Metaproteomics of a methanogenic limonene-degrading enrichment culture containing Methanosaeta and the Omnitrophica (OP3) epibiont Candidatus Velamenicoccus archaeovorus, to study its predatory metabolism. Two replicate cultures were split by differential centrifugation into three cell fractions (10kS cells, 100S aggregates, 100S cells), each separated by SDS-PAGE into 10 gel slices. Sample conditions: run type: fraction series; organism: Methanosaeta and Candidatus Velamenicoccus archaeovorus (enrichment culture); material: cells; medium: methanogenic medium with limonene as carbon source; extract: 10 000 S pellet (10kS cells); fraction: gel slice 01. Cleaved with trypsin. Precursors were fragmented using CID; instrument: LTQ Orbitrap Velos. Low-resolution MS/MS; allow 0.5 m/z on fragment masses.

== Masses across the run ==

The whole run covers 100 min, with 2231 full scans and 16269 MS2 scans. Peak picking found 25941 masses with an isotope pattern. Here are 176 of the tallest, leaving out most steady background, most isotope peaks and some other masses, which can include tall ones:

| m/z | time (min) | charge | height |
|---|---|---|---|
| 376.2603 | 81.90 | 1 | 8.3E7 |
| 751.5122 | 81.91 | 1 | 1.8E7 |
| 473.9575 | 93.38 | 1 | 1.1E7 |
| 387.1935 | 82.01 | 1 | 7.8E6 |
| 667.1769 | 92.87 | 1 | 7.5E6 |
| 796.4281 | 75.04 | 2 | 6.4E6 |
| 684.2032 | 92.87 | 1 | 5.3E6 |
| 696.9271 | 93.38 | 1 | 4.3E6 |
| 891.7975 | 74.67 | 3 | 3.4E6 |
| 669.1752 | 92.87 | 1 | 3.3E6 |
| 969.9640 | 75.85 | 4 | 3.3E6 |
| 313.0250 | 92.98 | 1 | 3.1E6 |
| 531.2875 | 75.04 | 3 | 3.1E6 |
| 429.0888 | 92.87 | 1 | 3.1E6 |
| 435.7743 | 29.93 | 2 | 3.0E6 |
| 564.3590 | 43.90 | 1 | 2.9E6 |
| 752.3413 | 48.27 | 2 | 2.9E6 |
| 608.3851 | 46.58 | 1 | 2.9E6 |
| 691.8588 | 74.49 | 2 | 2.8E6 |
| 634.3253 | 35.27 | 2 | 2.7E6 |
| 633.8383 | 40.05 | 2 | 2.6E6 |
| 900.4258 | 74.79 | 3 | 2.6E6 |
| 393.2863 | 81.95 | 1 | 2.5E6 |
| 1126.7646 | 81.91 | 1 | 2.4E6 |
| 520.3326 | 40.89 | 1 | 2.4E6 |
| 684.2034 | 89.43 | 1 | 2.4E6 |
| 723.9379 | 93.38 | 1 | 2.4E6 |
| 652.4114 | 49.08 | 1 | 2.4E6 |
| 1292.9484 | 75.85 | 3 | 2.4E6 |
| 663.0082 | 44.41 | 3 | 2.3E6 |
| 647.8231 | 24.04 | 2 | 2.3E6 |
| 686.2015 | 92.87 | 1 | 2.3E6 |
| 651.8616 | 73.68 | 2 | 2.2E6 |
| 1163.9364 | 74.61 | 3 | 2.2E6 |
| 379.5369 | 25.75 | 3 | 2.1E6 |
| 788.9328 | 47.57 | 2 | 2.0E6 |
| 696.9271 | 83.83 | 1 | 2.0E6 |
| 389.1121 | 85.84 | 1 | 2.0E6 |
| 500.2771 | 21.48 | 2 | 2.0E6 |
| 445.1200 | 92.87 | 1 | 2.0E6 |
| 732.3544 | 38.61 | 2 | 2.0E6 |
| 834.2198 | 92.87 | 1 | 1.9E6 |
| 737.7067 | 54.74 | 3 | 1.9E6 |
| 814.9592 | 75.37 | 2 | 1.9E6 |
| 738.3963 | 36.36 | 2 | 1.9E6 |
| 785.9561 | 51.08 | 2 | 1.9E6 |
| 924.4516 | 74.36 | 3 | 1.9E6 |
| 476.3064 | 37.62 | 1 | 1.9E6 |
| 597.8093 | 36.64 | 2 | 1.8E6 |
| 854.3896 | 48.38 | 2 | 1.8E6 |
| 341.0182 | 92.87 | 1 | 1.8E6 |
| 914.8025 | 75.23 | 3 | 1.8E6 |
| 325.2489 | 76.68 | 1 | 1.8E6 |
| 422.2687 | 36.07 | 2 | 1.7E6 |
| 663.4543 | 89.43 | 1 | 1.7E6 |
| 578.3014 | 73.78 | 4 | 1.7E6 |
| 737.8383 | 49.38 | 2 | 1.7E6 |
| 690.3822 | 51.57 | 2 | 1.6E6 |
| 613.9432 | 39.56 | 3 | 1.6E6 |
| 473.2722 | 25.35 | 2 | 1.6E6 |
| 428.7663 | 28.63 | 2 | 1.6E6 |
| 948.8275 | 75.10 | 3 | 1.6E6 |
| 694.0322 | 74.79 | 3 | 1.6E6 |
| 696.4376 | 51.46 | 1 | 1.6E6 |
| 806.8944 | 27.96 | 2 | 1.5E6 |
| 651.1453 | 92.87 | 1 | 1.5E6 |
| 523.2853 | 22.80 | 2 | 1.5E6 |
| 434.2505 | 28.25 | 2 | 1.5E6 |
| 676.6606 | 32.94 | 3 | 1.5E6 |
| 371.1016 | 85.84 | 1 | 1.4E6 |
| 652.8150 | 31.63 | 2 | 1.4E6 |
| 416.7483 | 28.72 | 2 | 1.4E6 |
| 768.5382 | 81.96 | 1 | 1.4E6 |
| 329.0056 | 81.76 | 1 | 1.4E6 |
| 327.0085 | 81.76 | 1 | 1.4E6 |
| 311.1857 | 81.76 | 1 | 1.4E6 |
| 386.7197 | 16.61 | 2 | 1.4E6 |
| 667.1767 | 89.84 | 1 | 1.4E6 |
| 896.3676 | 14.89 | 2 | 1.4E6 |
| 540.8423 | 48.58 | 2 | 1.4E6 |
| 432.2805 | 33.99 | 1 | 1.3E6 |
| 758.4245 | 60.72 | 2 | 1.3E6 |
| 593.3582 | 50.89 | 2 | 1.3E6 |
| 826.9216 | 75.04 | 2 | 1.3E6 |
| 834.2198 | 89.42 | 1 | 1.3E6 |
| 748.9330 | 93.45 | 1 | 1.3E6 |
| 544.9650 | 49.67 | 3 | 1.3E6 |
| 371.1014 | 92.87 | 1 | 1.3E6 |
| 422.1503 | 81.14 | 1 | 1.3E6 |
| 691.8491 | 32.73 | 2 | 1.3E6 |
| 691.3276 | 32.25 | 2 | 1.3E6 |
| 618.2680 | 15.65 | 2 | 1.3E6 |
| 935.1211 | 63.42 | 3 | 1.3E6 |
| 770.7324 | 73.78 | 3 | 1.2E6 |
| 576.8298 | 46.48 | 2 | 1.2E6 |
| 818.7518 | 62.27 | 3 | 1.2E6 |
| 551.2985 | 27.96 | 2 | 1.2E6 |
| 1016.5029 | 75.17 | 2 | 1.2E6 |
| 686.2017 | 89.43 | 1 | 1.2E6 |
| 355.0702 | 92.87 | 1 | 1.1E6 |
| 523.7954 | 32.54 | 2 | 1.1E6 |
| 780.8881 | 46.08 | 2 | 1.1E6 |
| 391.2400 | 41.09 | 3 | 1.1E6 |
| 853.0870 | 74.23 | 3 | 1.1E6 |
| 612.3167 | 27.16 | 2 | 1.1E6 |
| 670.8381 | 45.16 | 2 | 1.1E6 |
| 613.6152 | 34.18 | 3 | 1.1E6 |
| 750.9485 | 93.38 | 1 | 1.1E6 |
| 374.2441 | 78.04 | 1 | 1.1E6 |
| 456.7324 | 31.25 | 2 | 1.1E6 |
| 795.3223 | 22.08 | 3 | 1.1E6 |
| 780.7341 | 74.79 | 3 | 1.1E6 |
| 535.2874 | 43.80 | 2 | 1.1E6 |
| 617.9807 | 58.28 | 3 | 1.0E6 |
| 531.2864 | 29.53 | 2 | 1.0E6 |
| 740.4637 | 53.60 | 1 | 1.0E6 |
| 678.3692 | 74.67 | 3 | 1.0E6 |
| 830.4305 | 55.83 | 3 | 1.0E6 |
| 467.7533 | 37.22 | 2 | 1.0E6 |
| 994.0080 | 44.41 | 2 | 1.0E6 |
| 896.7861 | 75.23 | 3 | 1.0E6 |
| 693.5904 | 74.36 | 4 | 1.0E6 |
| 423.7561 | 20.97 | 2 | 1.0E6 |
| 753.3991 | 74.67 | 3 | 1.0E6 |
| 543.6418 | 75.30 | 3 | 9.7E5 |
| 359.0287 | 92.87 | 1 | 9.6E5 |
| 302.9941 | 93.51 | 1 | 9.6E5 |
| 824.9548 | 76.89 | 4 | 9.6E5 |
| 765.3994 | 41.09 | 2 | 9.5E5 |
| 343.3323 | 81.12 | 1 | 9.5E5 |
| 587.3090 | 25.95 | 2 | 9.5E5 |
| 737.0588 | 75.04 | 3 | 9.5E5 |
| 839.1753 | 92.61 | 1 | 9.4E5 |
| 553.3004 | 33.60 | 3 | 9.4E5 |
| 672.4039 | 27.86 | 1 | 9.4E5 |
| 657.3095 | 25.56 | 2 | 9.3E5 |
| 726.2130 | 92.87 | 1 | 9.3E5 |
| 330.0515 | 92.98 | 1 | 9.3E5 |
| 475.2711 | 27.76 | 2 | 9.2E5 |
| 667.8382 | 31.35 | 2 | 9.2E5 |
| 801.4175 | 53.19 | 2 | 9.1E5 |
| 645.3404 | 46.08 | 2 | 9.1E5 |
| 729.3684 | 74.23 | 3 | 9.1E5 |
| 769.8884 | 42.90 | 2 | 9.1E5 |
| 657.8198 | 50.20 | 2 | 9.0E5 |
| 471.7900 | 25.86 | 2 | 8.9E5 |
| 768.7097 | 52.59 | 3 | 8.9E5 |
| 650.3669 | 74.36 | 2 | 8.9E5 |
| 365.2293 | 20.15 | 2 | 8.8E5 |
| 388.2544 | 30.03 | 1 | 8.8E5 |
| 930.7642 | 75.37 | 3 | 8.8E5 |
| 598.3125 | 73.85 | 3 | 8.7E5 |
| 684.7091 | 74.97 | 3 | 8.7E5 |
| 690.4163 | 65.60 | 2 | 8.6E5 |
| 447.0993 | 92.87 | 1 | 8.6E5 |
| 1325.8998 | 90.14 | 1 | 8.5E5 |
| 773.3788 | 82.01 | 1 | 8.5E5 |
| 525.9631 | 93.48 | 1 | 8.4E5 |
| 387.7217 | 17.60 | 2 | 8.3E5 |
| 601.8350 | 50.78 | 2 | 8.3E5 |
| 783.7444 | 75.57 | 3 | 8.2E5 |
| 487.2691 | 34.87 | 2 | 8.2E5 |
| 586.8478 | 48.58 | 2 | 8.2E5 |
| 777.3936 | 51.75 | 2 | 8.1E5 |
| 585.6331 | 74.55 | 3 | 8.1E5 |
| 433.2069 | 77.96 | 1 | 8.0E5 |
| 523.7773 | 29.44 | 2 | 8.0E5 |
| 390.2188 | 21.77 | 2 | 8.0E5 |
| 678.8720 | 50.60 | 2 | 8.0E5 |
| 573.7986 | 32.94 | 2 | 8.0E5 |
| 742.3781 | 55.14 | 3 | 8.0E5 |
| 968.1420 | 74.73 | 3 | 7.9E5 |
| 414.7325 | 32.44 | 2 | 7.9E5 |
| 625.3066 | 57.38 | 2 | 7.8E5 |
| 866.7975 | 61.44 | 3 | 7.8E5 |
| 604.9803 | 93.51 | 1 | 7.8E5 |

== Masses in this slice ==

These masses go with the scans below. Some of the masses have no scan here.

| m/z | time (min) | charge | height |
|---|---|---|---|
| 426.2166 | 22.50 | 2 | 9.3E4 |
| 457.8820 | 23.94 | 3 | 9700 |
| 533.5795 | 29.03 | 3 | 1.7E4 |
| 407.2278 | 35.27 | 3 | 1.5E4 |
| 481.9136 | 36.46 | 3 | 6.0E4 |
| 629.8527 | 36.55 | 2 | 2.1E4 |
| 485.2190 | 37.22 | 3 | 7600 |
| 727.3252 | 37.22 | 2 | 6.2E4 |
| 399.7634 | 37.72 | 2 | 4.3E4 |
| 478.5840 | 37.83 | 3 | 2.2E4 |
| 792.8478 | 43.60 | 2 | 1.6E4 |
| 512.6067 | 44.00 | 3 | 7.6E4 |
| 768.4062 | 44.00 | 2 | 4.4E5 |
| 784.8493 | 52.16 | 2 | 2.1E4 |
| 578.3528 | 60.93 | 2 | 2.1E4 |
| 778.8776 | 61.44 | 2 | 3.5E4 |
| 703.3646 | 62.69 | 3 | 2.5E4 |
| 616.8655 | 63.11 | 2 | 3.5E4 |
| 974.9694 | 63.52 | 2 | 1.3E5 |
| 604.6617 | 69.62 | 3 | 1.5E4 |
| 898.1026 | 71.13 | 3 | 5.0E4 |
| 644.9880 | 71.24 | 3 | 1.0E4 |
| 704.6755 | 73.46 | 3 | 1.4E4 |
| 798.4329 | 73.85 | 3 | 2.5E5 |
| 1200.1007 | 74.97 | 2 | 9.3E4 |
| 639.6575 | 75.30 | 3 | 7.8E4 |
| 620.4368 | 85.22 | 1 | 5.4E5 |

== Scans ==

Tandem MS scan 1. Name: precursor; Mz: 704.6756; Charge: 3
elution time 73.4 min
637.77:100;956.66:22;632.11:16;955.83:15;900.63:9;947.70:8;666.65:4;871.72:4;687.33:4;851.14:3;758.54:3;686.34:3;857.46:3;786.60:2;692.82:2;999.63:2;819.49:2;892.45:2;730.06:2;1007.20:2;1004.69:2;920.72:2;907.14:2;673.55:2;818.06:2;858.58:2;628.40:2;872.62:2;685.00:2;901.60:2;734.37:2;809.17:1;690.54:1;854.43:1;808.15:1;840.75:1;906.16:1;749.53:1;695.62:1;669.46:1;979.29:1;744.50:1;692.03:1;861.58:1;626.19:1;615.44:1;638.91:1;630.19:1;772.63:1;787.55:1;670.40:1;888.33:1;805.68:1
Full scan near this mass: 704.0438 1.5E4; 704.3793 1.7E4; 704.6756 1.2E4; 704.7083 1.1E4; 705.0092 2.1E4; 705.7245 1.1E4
Peak identities: 758.54 y14++; 857.46 b8; 858.58 b8 isotope; 892.45 y9; 956.66 y18++
Putative peptide: AEPVSLFIDTFGTGQASDEK (high)

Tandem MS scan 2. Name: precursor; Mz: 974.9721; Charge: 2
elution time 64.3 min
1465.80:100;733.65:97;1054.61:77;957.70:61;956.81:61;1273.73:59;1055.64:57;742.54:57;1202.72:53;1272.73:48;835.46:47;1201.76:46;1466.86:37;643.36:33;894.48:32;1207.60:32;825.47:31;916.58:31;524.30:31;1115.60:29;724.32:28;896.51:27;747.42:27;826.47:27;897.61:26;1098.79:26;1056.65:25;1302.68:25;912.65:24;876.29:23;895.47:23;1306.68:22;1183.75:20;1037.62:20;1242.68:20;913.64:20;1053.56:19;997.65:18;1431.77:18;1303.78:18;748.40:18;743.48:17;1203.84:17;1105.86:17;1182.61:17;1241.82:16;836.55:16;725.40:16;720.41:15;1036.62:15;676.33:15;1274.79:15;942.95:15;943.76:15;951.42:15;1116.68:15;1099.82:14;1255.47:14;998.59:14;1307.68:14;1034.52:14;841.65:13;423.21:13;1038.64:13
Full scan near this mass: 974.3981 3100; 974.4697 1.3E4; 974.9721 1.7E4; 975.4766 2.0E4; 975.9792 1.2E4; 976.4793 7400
Peak identities: 423.21 y3; 524.30 y4; 676.33 b7; 724.32 y6; 725.40 y6 isotope; 747.42 b8; 825.47 y7; 894.48 b9; 895.47 b9 isotope; 896.51 y8; 951.42 b10; 997.65 y9; 998.59 y9 isotope; 1034.52 b11-H2O; 1036.62 y10-H2O; 1037.62 y10-NH3; 1038.64 y10-NH3 isotope; 1054.61 y10; 1055.64 y10 isotope; 1201.76 y11; 1272.73 y12
Putative peptide: DASSSDIAFGTATSLTFTR picked at isotope +1 (high)

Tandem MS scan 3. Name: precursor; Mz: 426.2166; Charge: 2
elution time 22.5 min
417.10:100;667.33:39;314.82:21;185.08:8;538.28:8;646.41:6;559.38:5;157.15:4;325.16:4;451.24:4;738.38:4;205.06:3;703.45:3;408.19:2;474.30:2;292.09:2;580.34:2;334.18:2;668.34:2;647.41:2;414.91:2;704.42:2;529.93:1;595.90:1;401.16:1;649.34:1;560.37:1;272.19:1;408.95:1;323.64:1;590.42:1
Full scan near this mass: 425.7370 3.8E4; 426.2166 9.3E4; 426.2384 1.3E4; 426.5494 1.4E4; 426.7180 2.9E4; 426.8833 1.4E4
Peak identities: 185.08 b2; 325.16 y5-H2O++; 417.10 parent-H2O++; 451.24 y3; 580.34 y4; 667.33 y5; 668.34 y5 isotope; 738.38 y6
Putative peptide: LASEFER (very high)

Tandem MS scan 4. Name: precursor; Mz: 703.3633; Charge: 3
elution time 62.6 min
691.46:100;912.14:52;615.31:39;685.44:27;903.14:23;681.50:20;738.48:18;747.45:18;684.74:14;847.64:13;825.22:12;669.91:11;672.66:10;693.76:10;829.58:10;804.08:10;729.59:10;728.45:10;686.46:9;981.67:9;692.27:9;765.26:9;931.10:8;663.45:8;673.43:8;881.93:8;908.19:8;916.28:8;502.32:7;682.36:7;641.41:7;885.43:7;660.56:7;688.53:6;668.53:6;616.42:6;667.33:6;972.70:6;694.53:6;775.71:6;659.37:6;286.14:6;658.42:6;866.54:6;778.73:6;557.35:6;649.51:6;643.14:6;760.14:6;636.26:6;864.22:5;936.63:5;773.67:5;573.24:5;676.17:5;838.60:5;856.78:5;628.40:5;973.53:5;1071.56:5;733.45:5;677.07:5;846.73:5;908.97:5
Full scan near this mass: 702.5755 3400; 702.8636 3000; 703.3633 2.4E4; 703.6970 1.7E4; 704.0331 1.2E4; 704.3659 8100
Peak identities: 286.14 b2; 502.32 y4; 615.31 y5; 616.42 y5 isotope; 681.50 y12-H2O++; 728.45 y6; 729.59 b5; 738.48 b12-H2O++; 747.45 b12++; 804.08 b13++; 829.58 y7; 847.64 y14++; 903.14 y15-H2O++; 912.14 y15++; 981.67 b16++
Putative peptide: VWEWKENYGSTIINQLK (very high)

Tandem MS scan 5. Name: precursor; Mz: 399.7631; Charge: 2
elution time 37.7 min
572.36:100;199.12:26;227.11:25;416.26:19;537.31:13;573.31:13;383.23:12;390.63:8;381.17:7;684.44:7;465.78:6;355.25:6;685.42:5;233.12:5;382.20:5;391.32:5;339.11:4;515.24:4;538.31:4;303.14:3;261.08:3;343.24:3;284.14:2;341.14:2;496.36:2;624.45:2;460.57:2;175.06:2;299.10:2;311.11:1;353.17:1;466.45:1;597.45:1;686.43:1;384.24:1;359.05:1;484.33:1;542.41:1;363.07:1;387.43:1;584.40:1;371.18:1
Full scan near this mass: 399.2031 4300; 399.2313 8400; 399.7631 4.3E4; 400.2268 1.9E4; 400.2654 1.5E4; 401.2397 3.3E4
Peak identities: 199.12 a2; 227.11 b2; 284.14 b3; 303.14 y2; 343.24 y6++; 355.25 a4; 383.23 b4; 384.24 b4 isotope; 390.63 parent-H2O++; 416.26 y3; 496.36 b5; 515.24 y4; 572.36 y5; 573.31 y5 isotope
Putative peptide: LLGVLQR (very high)

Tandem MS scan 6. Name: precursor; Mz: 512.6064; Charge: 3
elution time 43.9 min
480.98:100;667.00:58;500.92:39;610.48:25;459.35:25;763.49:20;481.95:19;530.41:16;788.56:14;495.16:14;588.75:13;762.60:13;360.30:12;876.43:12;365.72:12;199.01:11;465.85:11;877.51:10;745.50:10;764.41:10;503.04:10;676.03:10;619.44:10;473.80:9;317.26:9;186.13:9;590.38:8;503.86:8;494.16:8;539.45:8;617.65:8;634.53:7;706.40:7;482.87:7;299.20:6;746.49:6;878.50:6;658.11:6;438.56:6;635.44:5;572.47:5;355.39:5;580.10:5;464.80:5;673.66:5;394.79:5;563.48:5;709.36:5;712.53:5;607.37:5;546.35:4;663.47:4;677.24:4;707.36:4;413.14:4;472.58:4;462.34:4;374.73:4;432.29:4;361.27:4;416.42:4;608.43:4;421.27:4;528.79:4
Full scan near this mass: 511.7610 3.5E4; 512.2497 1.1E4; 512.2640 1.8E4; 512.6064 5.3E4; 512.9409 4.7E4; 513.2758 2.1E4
Peak identities: 186.13 b2; 299.20 b3; 360.30 y4; 361.27 y4 isotope; 365.72 b7-H2O++; 394.79 y8++; 432.29 b8++; 459.35 y5; 462.34 b4; 473.80 y10++ or b9-H2O++; 530.41 b10-H2O++; 539.45 b10++; 572.47 y6; 588.75 b11++; 590.38 b5; 610.48 y12-H2O++; 619.44 y12++; 667.00 b13++; 676.03 y13++; 788.56 y8
Putative peptide: GQIYQSADTLVGVGK (very high)

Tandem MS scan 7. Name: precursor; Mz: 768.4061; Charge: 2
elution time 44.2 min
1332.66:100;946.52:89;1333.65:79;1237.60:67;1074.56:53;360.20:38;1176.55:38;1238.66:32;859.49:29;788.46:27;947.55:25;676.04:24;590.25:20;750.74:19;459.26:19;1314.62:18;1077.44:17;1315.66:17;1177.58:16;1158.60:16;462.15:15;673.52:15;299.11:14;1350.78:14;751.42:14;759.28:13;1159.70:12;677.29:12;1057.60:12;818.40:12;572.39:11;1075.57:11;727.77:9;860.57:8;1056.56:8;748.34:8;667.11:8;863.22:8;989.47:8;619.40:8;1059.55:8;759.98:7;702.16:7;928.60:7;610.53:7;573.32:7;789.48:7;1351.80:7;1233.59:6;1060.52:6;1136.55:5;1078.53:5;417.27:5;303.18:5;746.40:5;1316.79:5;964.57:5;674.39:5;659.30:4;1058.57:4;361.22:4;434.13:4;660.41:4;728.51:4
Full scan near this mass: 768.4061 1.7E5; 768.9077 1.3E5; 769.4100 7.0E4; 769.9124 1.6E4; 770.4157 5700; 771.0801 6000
Same neutral mass as scan 6, at another charge and at about the same time. Recurring here: scan 6's b4, b5, y4, y5, y6, y8, y12++ and y13++.
Peak identities: 299.11 b3; 303.18 y3; 360.20 y4; 361.22 y4 isotope; 434.13 a4; 459.26 y5; 462.15 b4; 572.39 y6; 590.25 b5; 619.40 y12++; 659.30 b6-H2O; 673.52 y7; 674.39 y7 isotope; 676.04 y13++; 677.29 b6; 748.34 b7; 759.28 parent-H2O++; 788.46 y8; 789.48 y8 isotope; 859.49 y9; 860.57 y9 isotope; 863.22 b8; 928.60 y10-H2O; 946.52 y10; 947.55 y10 isotope; 1056.56 y11-H2O; 1057.60 y11-NH3; 1058.57 y11-NH3 isotope; 1059.55 b10-H2O; 1074.56 y11; 1075.57 y11 isotope; 1077.44 b10; 1078.53 b10 isotope; 1158.60 b11-H2O; 1159.70 b11-H2O isotope; 1176.55 b11; 1177.58 b11 isotope; 1233.59 b12; 1237.60 y12; 1238.66 y12 isotope; 1314.62 b13-H2O; 1332.66 b13; 1333.65 b13 isotope; 1350.78 y13; 1351.80 y13 isotope
Putative peptide: GQIYQSADTLVGVGK (very high)

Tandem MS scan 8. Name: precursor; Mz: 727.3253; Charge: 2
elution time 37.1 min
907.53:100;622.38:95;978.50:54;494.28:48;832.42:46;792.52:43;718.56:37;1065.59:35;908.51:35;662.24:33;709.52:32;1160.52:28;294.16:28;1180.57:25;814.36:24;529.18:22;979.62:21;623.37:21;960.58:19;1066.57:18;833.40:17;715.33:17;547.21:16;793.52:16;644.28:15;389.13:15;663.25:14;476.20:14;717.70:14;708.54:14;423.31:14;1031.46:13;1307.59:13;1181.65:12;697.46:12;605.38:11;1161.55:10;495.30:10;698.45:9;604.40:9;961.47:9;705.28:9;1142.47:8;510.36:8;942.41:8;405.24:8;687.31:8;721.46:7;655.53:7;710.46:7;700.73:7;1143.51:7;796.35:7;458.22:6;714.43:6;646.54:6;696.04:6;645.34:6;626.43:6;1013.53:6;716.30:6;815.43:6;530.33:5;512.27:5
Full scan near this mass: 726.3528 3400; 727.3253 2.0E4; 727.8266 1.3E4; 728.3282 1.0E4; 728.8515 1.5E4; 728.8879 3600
Peak identities: 294.16 y2; 389.13 b4; 405.24 y3-H2O; 423.31 y3; 458.22 b5-H2O; 476.20 b5; 494.28 y4; 495.30 y4 isotope; 529.18 b6-H2O; 530.33 b6-H2O isotope; 547.21 b6; 604.40 y5-H2O; 605.38 y5-NH3; 622.38 y5; 623.37 y5 isotope; 644.28 b7-H2O; 645.34 b7-H2O isotope; 646.54 y12-H2O++; 655.53 y12++; 662.24 b7; 663.25 b7 isotope; 705.28 a8; 715.33 b8-H2O; 718.56 parent-H2O++; 721.46 y6; 792.52 y7; 793.52 y7 isotope; 814.36 b9-H2O; 815.43 b9-H2O isotope; 832.42 b9; 833.40 b9 isotope; 907.53 y8; 908.51 y8 isotope; 942.41 b10-H2O; 960.58 b10 or y9-H2O; 978.50 y9; 979.62 y9 isotope; 1013.53 b11-H2O; 1031.46 b11; 1065.59 y10; 1066.57 y10 isotope; 1142.47 b12-H2O; 1160.52 b12; 1161.55 b12 isotope; 1180.57 y11; 1181.65 y11 isotope; 1307.59 b13
Putative peptide: SGEDSADAVQAEFK (very high)

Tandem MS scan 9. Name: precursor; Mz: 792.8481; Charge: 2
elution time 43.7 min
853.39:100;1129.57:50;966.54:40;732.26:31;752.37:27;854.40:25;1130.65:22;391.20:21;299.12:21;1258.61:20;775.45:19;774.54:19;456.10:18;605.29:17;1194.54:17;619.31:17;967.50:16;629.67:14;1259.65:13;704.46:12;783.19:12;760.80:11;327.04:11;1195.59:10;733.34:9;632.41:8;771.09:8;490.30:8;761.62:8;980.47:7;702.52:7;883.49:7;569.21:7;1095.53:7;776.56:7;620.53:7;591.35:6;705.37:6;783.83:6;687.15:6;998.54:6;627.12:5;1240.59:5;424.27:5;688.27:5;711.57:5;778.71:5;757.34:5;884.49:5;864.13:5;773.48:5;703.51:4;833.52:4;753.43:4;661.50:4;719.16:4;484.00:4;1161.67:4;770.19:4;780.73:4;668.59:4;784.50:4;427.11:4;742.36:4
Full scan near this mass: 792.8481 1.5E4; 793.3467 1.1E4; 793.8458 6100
Peak identities: 299.12 a2; 327.04 b2; 391.20 y3; 456.10 b3; 490.30 y4; 591.35 a4; 605.29 y5; 619.31 b4; 629.67 y10++; 732.26 b5; 733.34 b5 isotope; 752.37 y6; 753.43 y6 isotope; 783.83 parent-H2O++; 833.52 b6; 853.39 y7; 854.40 y7 isotope; 966.54 y8; 967.50 y8 isotope; 980.47 b7; 1095.53 b8; 1129.57 y9; 1130.65 y9 isotope; 1194.54 b9; 1195.59 b9 isotope; 1240.59 y10-H2O; 1258.61 y10; 1259.65 y10 isotope
Putative peptide: YYEYITM[+15.9949]DVSER (very high)

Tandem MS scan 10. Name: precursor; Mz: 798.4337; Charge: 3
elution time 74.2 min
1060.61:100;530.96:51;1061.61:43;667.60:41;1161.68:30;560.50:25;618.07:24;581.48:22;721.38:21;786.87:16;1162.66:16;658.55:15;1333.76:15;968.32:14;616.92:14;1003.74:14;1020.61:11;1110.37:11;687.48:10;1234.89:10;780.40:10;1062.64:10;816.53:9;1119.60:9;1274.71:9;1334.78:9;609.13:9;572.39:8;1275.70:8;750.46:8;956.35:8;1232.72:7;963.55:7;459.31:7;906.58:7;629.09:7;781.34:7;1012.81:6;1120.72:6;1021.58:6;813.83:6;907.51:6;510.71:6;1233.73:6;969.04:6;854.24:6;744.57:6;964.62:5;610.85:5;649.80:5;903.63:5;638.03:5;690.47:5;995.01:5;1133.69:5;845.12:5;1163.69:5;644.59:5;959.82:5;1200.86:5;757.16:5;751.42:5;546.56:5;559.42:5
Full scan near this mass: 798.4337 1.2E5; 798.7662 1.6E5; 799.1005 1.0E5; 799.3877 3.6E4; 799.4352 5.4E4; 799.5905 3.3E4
Peak identities: 459.31 y4; 530.96 y9++; 560.50 b11++; 572.39 y5; 581.48 y10++; 616.92 b12++; 638.03 y11++; 658.55 b13-H2O++; 667.60 b13++; 687.48 y6; 744.57 y13++; 750.46 b7; 751.42 b7 isotope; 780.40 b15-H2O++; 816.53 y7; 854.24 b16++; 906.58 b9; 963.55 y8; 964.62 y8 isotope; 968.32 b18++; 1003.74 b19++; 1020.61 b10; 1060.61 y9; 1061.61 y9 isotope; 1110.37 b21++; 1119.60 b11; 1120.72 b11 isotope; 1161.68 y10; 1162.66 y10 isotope; 1232.72 b12; 1233.73 b12 isotope; 1274.71 y11; 1275.70 y11 isotope; 1333.76 b13; 1334.78 b13 isotope
Putative peptide: ITHIDAVGVNVLTPFEDIANVR (very high)

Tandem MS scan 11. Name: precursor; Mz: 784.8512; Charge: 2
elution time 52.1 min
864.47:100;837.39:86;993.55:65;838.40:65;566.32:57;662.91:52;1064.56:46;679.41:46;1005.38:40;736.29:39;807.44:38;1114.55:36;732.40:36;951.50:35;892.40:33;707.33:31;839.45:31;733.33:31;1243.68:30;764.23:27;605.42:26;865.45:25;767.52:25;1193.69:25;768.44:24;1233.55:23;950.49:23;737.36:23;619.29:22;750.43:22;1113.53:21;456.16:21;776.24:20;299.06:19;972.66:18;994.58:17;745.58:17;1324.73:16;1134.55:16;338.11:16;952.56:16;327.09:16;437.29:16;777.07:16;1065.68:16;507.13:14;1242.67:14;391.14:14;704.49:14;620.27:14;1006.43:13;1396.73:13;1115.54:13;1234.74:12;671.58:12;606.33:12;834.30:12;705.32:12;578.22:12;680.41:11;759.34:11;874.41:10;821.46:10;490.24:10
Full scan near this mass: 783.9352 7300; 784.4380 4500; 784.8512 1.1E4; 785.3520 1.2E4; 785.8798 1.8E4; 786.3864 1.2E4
Against scan 9, this peptide measures about 15.99 Da lighter. Shared peaks include that scan's b2, b3, b4, b5, y3, y4 and y5. Moved by the same mass: that scan's y6 to 736.29, y7 to 837.39, y8 to 950.49, y9 to 1113.53, y10 to 1242.67.
Peak identities: 299.06 a2; 327.09 b2; 391.14 y3; 456.16 b3; 490.24 y4; 605.42 y5; 606.33 y5 isotope; 619.29 b4; 704.49 a5; 732.40 b5; 736.29 y6; 737.36 y6 isotope; 837.39 y7; 950.49 y8; 1113.53 y9; 1242.67 y10
Putative peptide: YYEYITMDVSER (very high)

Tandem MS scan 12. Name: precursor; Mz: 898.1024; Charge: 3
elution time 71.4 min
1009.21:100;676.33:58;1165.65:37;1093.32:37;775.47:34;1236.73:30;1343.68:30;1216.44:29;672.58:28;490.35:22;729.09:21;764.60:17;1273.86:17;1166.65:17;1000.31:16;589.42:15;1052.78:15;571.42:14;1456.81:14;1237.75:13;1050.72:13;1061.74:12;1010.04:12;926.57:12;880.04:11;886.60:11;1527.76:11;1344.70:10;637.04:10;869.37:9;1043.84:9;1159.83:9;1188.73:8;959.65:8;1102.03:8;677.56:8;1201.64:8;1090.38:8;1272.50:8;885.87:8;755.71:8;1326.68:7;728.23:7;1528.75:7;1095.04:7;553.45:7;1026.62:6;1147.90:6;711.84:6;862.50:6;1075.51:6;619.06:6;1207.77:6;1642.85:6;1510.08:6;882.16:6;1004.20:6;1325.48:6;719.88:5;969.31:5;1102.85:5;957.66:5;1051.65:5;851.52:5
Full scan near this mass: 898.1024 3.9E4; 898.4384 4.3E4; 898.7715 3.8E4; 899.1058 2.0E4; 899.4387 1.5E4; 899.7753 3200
Peak identities: 490.35 y4; 553.45 b5-H2O; 571.42 b5; 589.42 y5; 619.06 y11++; 637.04 b12++; 672.58 b13++; 676.33 y6; 719.88 b14-H2O++; 729.09 b14++; 764.60 b15++; 775.47 y7; 886.60 b17-H2O++ or y8-NH3; 959.65 b18++; 1000.31 b19-H2O++; 1004.20 y19++; 1009.21 b19++; 1043.84 b20-H2O++; 1050.72 y9; 1051.65 y9 isotope; 1052.78 b20++ or y20-H2O++; 1061.74 y20++; 1093.32 b21-H2O++; 1102.03 b21++; 1159.83 b22++; 1165.65 y10; 1166.65 y10 isotope; 1201.64 b11; 1216.44 b23++; 1236.73 y11; 1237.75 y11 isotope; 1273.86 b24++; 1326.68 b13-NH3; 1343.68 b13; 1344.70 b13 isotope; 1456.81 b14; 1527.76 b15; 1528.75 b15 isotope; 1642.85 b16
Putative peptide: ETLNIDNTANDAALADFQVSVDIDK (very high)

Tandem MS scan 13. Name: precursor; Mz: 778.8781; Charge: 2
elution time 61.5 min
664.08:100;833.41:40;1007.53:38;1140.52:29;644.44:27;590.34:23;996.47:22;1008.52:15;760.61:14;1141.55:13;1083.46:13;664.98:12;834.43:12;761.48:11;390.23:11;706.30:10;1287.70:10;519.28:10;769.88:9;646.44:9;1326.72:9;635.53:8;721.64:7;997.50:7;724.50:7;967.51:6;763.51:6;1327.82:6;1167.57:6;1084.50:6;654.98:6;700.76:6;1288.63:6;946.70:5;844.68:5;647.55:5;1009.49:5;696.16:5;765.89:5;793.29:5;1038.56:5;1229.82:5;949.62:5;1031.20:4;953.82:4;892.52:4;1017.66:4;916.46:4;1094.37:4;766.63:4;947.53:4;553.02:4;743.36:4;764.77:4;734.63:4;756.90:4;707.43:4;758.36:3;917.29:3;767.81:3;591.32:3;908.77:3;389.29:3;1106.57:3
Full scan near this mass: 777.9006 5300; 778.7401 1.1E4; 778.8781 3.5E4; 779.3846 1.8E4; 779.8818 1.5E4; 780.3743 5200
Peak identities: 389.29 a4; 390.23 y4; 519.28 y5; 590.34 y6; 591.32 y6 isotope; 644.44 y12++; 706.30 b7-H2O; 707.43 b7-H2O isotope; 724.50 b7; 758.36 y7-H2O; 769.88 parent-H2O++; 833.41 y8; 834.43 y8 isotope; 967.51 b9; 996.47 y9; 997.50 y9 isotope; 1038.56 b10; 1083.46 y10; 1084.50 y10 isotope; 1140.52 y11; 1141.55 y11 isotope; 1167.57 b11; 1287.70 y12; 1288.63 y12 isotope
Putative peptide: VGIFGSYGWAEGASR (very high)

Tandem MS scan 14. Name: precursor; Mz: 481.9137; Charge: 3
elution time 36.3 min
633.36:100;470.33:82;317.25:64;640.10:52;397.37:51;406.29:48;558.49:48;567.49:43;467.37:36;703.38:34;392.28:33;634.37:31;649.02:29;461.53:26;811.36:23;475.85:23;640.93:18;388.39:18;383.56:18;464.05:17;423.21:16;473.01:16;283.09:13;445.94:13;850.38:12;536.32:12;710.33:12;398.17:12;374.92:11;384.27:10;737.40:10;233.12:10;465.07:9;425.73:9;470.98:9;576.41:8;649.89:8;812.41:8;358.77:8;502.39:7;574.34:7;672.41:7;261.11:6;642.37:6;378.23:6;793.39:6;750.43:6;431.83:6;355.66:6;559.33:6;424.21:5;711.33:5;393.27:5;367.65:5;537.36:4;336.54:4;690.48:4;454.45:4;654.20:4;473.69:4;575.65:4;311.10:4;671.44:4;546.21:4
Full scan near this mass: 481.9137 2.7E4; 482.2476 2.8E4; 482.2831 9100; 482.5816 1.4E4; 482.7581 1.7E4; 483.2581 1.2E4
Peak identities: 283.09 a2; 311.10 b2; 317.25 y5++; 355.66 b5++; 367.65 y6++; 397.37 b6-H2O++; 406.29 b6++; 423.21 y3; 424.21 y3 isotope; 445.94 b7-H2O++; 467.37 b3; 536.32 y4; 537.36 y4 isotope; 567.49 y9++; 633.36 y5; 634.37 y5 isotope; 649.02 y10++; 710.33 b5; 711.33 b5 isotope; 793.39 b6-H2O; 811.36 b6; 812.41 b6 isotope
Putative peptide: FYRENTPLFEK (very high)

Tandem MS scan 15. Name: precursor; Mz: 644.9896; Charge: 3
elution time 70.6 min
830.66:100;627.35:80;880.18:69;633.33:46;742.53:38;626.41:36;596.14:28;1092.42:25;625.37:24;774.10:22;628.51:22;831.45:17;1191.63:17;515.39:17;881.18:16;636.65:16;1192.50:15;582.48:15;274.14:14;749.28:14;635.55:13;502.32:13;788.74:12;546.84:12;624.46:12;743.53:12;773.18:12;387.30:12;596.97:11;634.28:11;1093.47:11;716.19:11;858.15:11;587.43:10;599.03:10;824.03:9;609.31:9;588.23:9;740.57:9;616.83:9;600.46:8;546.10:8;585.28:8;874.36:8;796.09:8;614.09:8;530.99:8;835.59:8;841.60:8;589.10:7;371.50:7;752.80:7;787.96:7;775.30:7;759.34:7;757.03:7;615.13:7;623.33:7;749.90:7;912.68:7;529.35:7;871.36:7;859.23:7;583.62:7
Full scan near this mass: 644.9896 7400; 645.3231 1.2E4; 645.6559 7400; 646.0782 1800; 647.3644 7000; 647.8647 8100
Peak identities: 274.14 b3 or y2; 387.30 y3; 502.32 b5; 515.39 y4; 546.84 b11++; 587.43 b12-H2O++; 623.33 y11++; 625.37 y5-H2O; 626.41 y5-NH3; 742.53 y6; 743.53 y6 isotope; 773.18 y14++; 774.10 b15++; 830.66 y15++ or b16++; 841.60 y7; 874.36 b9-H2O; 880.18 b17++; 912.68 y8; 1092.42 b11; 1093.47 b11 isotope; 1191.63 b12; 1192.50 b12 isotope
Putative peptide: AAMDIEGM[+15.9949]GEAVVQQLVR (high); else AAM[+15.9949]DIEGMGEAVVQQLVR (very low)
Localization is not certain.

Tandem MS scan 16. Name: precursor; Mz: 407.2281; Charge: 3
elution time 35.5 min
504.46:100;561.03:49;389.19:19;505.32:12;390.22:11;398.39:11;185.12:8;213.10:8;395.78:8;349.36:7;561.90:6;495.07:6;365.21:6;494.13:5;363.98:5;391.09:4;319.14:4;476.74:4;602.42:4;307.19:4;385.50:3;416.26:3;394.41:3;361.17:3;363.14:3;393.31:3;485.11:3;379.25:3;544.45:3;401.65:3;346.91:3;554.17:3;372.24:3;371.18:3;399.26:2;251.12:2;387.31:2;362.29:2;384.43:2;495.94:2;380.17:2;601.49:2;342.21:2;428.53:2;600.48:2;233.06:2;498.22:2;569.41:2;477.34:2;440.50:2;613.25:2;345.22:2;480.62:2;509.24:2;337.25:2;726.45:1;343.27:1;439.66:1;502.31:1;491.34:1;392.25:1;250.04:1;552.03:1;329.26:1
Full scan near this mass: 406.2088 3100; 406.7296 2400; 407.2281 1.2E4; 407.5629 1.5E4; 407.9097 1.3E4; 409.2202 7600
Peak identities: 185.12 a2; 213.10 b2; 307.19 b5++; 365.21 y3; 494.13 y4; 504.46 y8++; 561.03 y9++
Putative peptide: VLERDLEFAK (very high)

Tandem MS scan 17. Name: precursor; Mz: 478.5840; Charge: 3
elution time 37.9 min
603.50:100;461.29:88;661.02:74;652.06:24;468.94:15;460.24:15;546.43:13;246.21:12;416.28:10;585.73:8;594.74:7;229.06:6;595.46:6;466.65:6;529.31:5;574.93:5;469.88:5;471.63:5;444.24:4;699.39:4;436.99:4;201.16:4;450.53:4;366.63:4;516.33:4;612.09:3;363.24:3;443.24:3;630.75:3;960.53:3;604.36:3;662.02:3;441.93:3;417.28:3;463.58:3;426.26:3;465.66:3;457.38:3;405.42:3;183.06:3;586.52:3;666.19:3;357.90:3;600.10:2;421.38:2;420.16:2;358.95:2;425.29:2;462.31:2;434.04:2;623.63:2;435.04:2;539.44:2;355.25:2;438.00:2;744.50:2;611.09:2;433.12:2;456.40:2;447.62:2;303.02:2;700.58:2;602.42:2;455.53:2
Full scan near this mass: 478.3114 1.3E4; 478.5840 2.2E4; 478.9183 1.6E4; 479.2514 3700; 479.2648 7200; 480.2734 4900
Peak identities: 201.16 a2; 229.06 b2; 246.21 y2; 546.43 y9++; 574.93 y10++; 603.50 y11++; 652.06 y12-H2O++; 661.02 y12++
Putative peptide: IDGGFLVQDKDAR (very high)

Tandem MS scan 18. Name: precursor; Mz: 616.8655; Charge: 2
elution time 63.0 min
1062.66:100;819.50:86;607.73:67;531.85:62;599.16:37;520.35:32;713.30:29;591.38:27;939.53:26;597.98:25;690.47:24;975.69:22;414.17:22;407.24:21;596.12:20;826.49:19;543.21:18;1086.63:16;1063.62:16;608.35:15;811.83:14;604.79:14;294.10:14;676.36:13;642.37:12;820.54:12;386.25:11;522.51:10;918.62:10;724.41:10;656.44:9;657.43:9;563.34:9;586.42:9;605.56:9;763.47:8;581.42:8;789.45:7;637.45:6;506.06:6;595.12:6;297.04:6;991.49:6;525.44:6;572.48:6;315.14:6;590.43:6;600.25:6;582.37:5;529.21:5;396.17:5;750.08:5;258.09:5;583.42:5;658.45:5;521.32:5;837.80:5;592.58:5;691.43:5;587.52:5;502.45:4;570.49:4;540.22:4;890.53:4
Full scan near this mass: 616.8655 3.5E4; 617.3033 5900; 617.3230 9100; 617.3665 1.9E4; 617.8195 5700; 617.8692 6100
Peak identities: 258.09 b3; 294.10 y2; 297.04 b4-H2O; 315.14 b4; 386.25 a5; 396.17 b5-H2O; 407.24 y3; 414.17 b5; 520.35 y4; 521.32 y4 isotope; 531.85 y10++; 543.21 b6; 581.42 y11++; 591.38 y5; 607.73 parent-H2O++; 642.37 b7; 690.47 y6; 691.43 y6 isotope; 713.30 b8; 819.50 y7; 820.54 y7 isotope; 826.49 b9; 918.62 y8; 939.53 b10; 975.69 y9; 1062.66 y10; 1063.62 y10 isotope; 1086.63 b11
Putative peptide: AVSGVEVALLFK (very high)

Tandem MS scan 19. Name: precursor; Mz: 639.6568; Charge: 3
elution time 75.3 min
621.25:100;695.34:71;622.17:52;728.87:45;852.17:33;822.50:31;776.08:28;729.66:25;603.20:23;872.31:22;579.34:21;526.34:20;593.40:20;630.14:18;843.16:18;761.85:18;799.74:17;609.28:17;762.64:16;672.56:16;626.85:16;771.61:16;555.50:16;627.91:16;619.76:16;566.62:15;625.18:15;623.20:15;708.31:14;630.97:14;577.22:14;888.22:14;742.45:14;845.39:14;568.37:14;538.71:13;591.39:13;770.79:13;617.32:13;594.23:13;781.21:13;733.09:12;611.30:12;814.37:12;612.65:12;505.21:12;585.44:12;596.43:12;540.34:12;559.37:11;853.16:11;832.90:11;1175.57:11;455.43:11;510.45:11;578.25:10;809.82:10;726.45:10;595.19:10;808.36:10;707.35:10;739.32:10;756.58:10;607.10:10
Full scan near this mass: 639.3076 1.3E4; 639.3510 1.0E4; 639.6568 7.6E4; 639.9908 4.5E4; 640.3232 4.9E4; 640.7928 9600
Relative to scan 15, this peptide measures about 16.00 Da lighter. Shared peaks include scan 15's y6. Shifted by that mass, divided by the ion's charge: that scan's b11++ to 538.71, b12 to 1175.57.
Peak identities: 538.71 b11++; 708.31 y13++; 742.45 y6; 822.50 y15++ or b16++; 888.22 y16++; 1175.57 b12
Putative peptide: AAMDIEGMGEAVVQQLVR (high)

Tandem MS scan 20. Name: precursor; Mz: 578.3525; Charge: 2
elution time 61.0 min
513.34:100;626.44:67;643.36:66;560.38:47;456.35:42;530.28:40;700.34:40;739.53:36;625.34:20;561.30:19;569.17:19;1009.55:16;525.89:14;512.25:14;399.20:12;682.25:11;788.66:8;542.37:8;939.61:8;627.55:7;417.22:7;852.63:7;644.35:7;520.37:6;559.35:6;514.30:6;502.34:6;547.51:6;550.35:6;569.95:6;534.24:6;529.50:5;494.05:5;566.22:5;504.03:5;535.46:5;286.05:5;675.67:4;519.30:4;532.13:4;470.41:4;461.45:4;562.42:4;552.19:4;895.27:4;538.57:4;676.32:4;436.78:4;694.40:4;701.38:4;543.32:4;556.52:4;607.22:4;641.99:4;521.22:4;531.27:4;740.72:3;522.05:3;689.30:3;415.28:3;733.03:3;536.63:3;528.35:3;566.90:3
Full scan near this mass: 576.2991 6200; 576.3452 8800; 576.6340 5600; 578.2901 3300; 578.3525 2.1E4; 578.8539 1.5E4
Peak identities: 286.05 b3-H2O; 399.20 b4-H2O; 417.22 b4; 456.35 y4; 512.25 b5-H2O; 513.34 y5; 514.30 y5 isotope; 530.28 b5; 531.27 b5 isotope; 569.17 parent-H2O++; 625.34 b6-H2O; 626.44 y6; 627.55 y6 isotope; 643.36 b6; 644.35 b6 isotope; 682.25 b7-H2O; 700.34 b7; 701.38 b7 isotope; 739.53 y7; 740.72 y7 isotope; 852.63 y8; 939.61 y9; 1009.55 b10
Putative peptide: DTSLLIGPLVK (very high)

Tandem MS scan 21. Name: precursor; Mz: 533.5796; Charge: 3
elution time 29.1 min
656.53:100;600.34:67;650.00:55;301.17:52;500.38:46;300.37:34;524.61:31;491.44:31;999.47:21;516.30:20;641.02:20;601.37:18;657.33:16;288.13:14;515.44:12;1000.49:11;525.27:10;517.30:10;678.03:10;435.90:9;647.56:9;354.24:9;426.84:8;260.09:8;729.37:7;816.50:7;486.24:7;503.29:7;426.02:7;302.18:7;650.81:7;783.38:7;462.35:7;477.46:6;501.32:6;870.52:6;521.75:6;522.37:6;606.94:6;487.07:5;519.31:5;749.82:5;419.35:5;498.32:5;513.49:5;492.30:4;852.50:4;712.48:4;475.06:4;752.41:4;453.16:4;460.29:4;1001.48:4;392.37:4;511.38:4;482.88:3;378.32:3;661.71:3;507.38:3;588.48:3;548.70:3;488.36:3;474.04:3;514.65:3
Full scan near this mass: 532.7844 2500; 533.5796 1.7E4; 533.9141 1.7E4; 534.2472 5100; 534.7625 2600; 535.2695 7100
Peak identities: 260.09 a2; 288.13 b2; 301.17 y3; 426.84 b7-H2O++; 435.90 b7++; 486.24 y5-NH3; 491.44 b8-H2O++; 500.38 b8++; 503.29 y5; 600.34 y6; 601.37 y6 isotope; 606.94 y11++; 641.02 b11-H2O++; 647.56 y12-H2O++; 650.00 b11++; 656.53 y12++; 729.37 y7; 783.38 b6; 816.50 y8; 870.52 b7; 999.47 b8; 1000.49 b8 isotope
Putative peptide: TWVHQMSEPSDPGK (very high)

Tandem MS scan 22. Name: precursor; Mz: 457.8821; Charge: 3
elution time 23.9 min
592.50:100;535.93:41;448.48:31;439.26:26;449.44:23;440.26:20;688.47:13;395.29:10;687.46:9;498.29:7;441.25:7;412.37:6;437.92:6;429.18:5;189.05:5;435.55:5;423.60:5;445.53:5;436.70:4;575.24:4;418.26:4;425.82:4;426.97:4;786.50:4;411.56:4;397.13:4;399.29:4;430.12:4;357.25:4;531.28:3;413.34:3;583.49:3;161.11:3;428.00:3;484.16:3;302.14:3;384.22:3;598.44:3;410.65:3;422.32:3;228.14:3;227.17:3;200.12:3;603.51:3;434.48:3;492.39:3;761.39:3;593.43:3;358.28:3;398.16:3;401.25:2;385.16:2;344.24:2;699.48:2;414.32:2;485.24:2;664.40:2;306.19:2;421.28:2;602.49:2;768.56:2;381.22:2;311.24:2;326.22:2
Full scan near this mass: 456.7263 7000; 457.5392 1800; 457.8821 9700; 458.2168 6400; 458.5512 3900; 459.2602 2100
Peak identities: 189.05 b2; 302.14 b3; 395.29 y10+++; 439.26 y11+++; 498.29 y4; 535.93 y9++; 592.50 y10++; 761.39 b7
Putative peptide: GMISDKEIGM[+15.9949]M[+15.9949]K (very high)

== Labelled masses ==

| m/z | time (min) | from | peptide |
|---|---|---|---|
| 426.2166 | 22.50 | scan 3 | LASEFER |
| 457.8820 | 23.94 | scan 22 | GMISDKEIGM[+15.9949]M[+15.9949]K |
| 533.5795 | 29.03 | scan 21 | TWVHQMSEPSDPGK |
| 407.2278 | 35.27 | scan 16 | VLERDLEFAK |
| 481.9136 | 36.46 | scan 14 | FYRENTPLFEK |
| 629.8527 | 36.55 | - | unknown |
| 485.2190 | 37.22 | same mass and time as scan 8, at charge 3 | SGEDSADAVQAEFK |
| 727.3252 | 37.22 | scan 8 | SGEDSADAVQAEFK |
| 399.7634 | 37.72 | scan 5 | LLGVLQR |
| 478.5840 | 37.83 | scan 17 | IDGGFLVQDKDAR |
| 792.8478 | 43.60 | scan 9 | YYEYITM[+15.9949]DVSER |
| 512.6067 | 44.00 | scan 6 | GQIYQSADTLVGVGK |
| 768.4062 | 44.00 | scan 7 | GQIYQSADTLVGVGK |
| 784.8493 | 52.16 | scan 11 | YYEYITMDVSER |
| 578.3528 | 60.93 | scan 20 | DTSLLIGPLVK |
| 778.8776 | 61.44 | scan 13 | VGIFGSYGWAEGASR |
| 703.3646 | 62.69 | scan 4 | VWEWKENYGSTIINQLK |
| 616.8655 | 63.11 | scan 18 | AVSGVEVALLFK |
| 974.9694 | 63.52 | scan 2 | DASSSDIAFGTATSLTFTR picked at isotope +1 |
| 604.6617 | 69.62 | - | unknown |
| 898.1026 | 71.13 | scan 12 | ETLNIDNTANDAALADFQVSVDIDK |
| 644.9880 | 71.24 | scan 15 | AAMDIEGM[+15.9949]GEAVVQQLVR (site uncertain) |
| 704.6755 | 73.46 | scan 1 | AEPVSLFIDTFGTGQASDEK |
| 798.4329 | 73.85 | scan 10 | ITHIDAVGVNVLTPFEDIANVR |
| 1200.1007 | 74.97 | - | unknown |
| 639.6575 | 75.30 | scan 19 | AAMDIEGMGEAVVQQLVR |
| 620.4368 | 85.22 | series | likely a PEG-type polymer or detergent, one of a series with steps of C2H4O |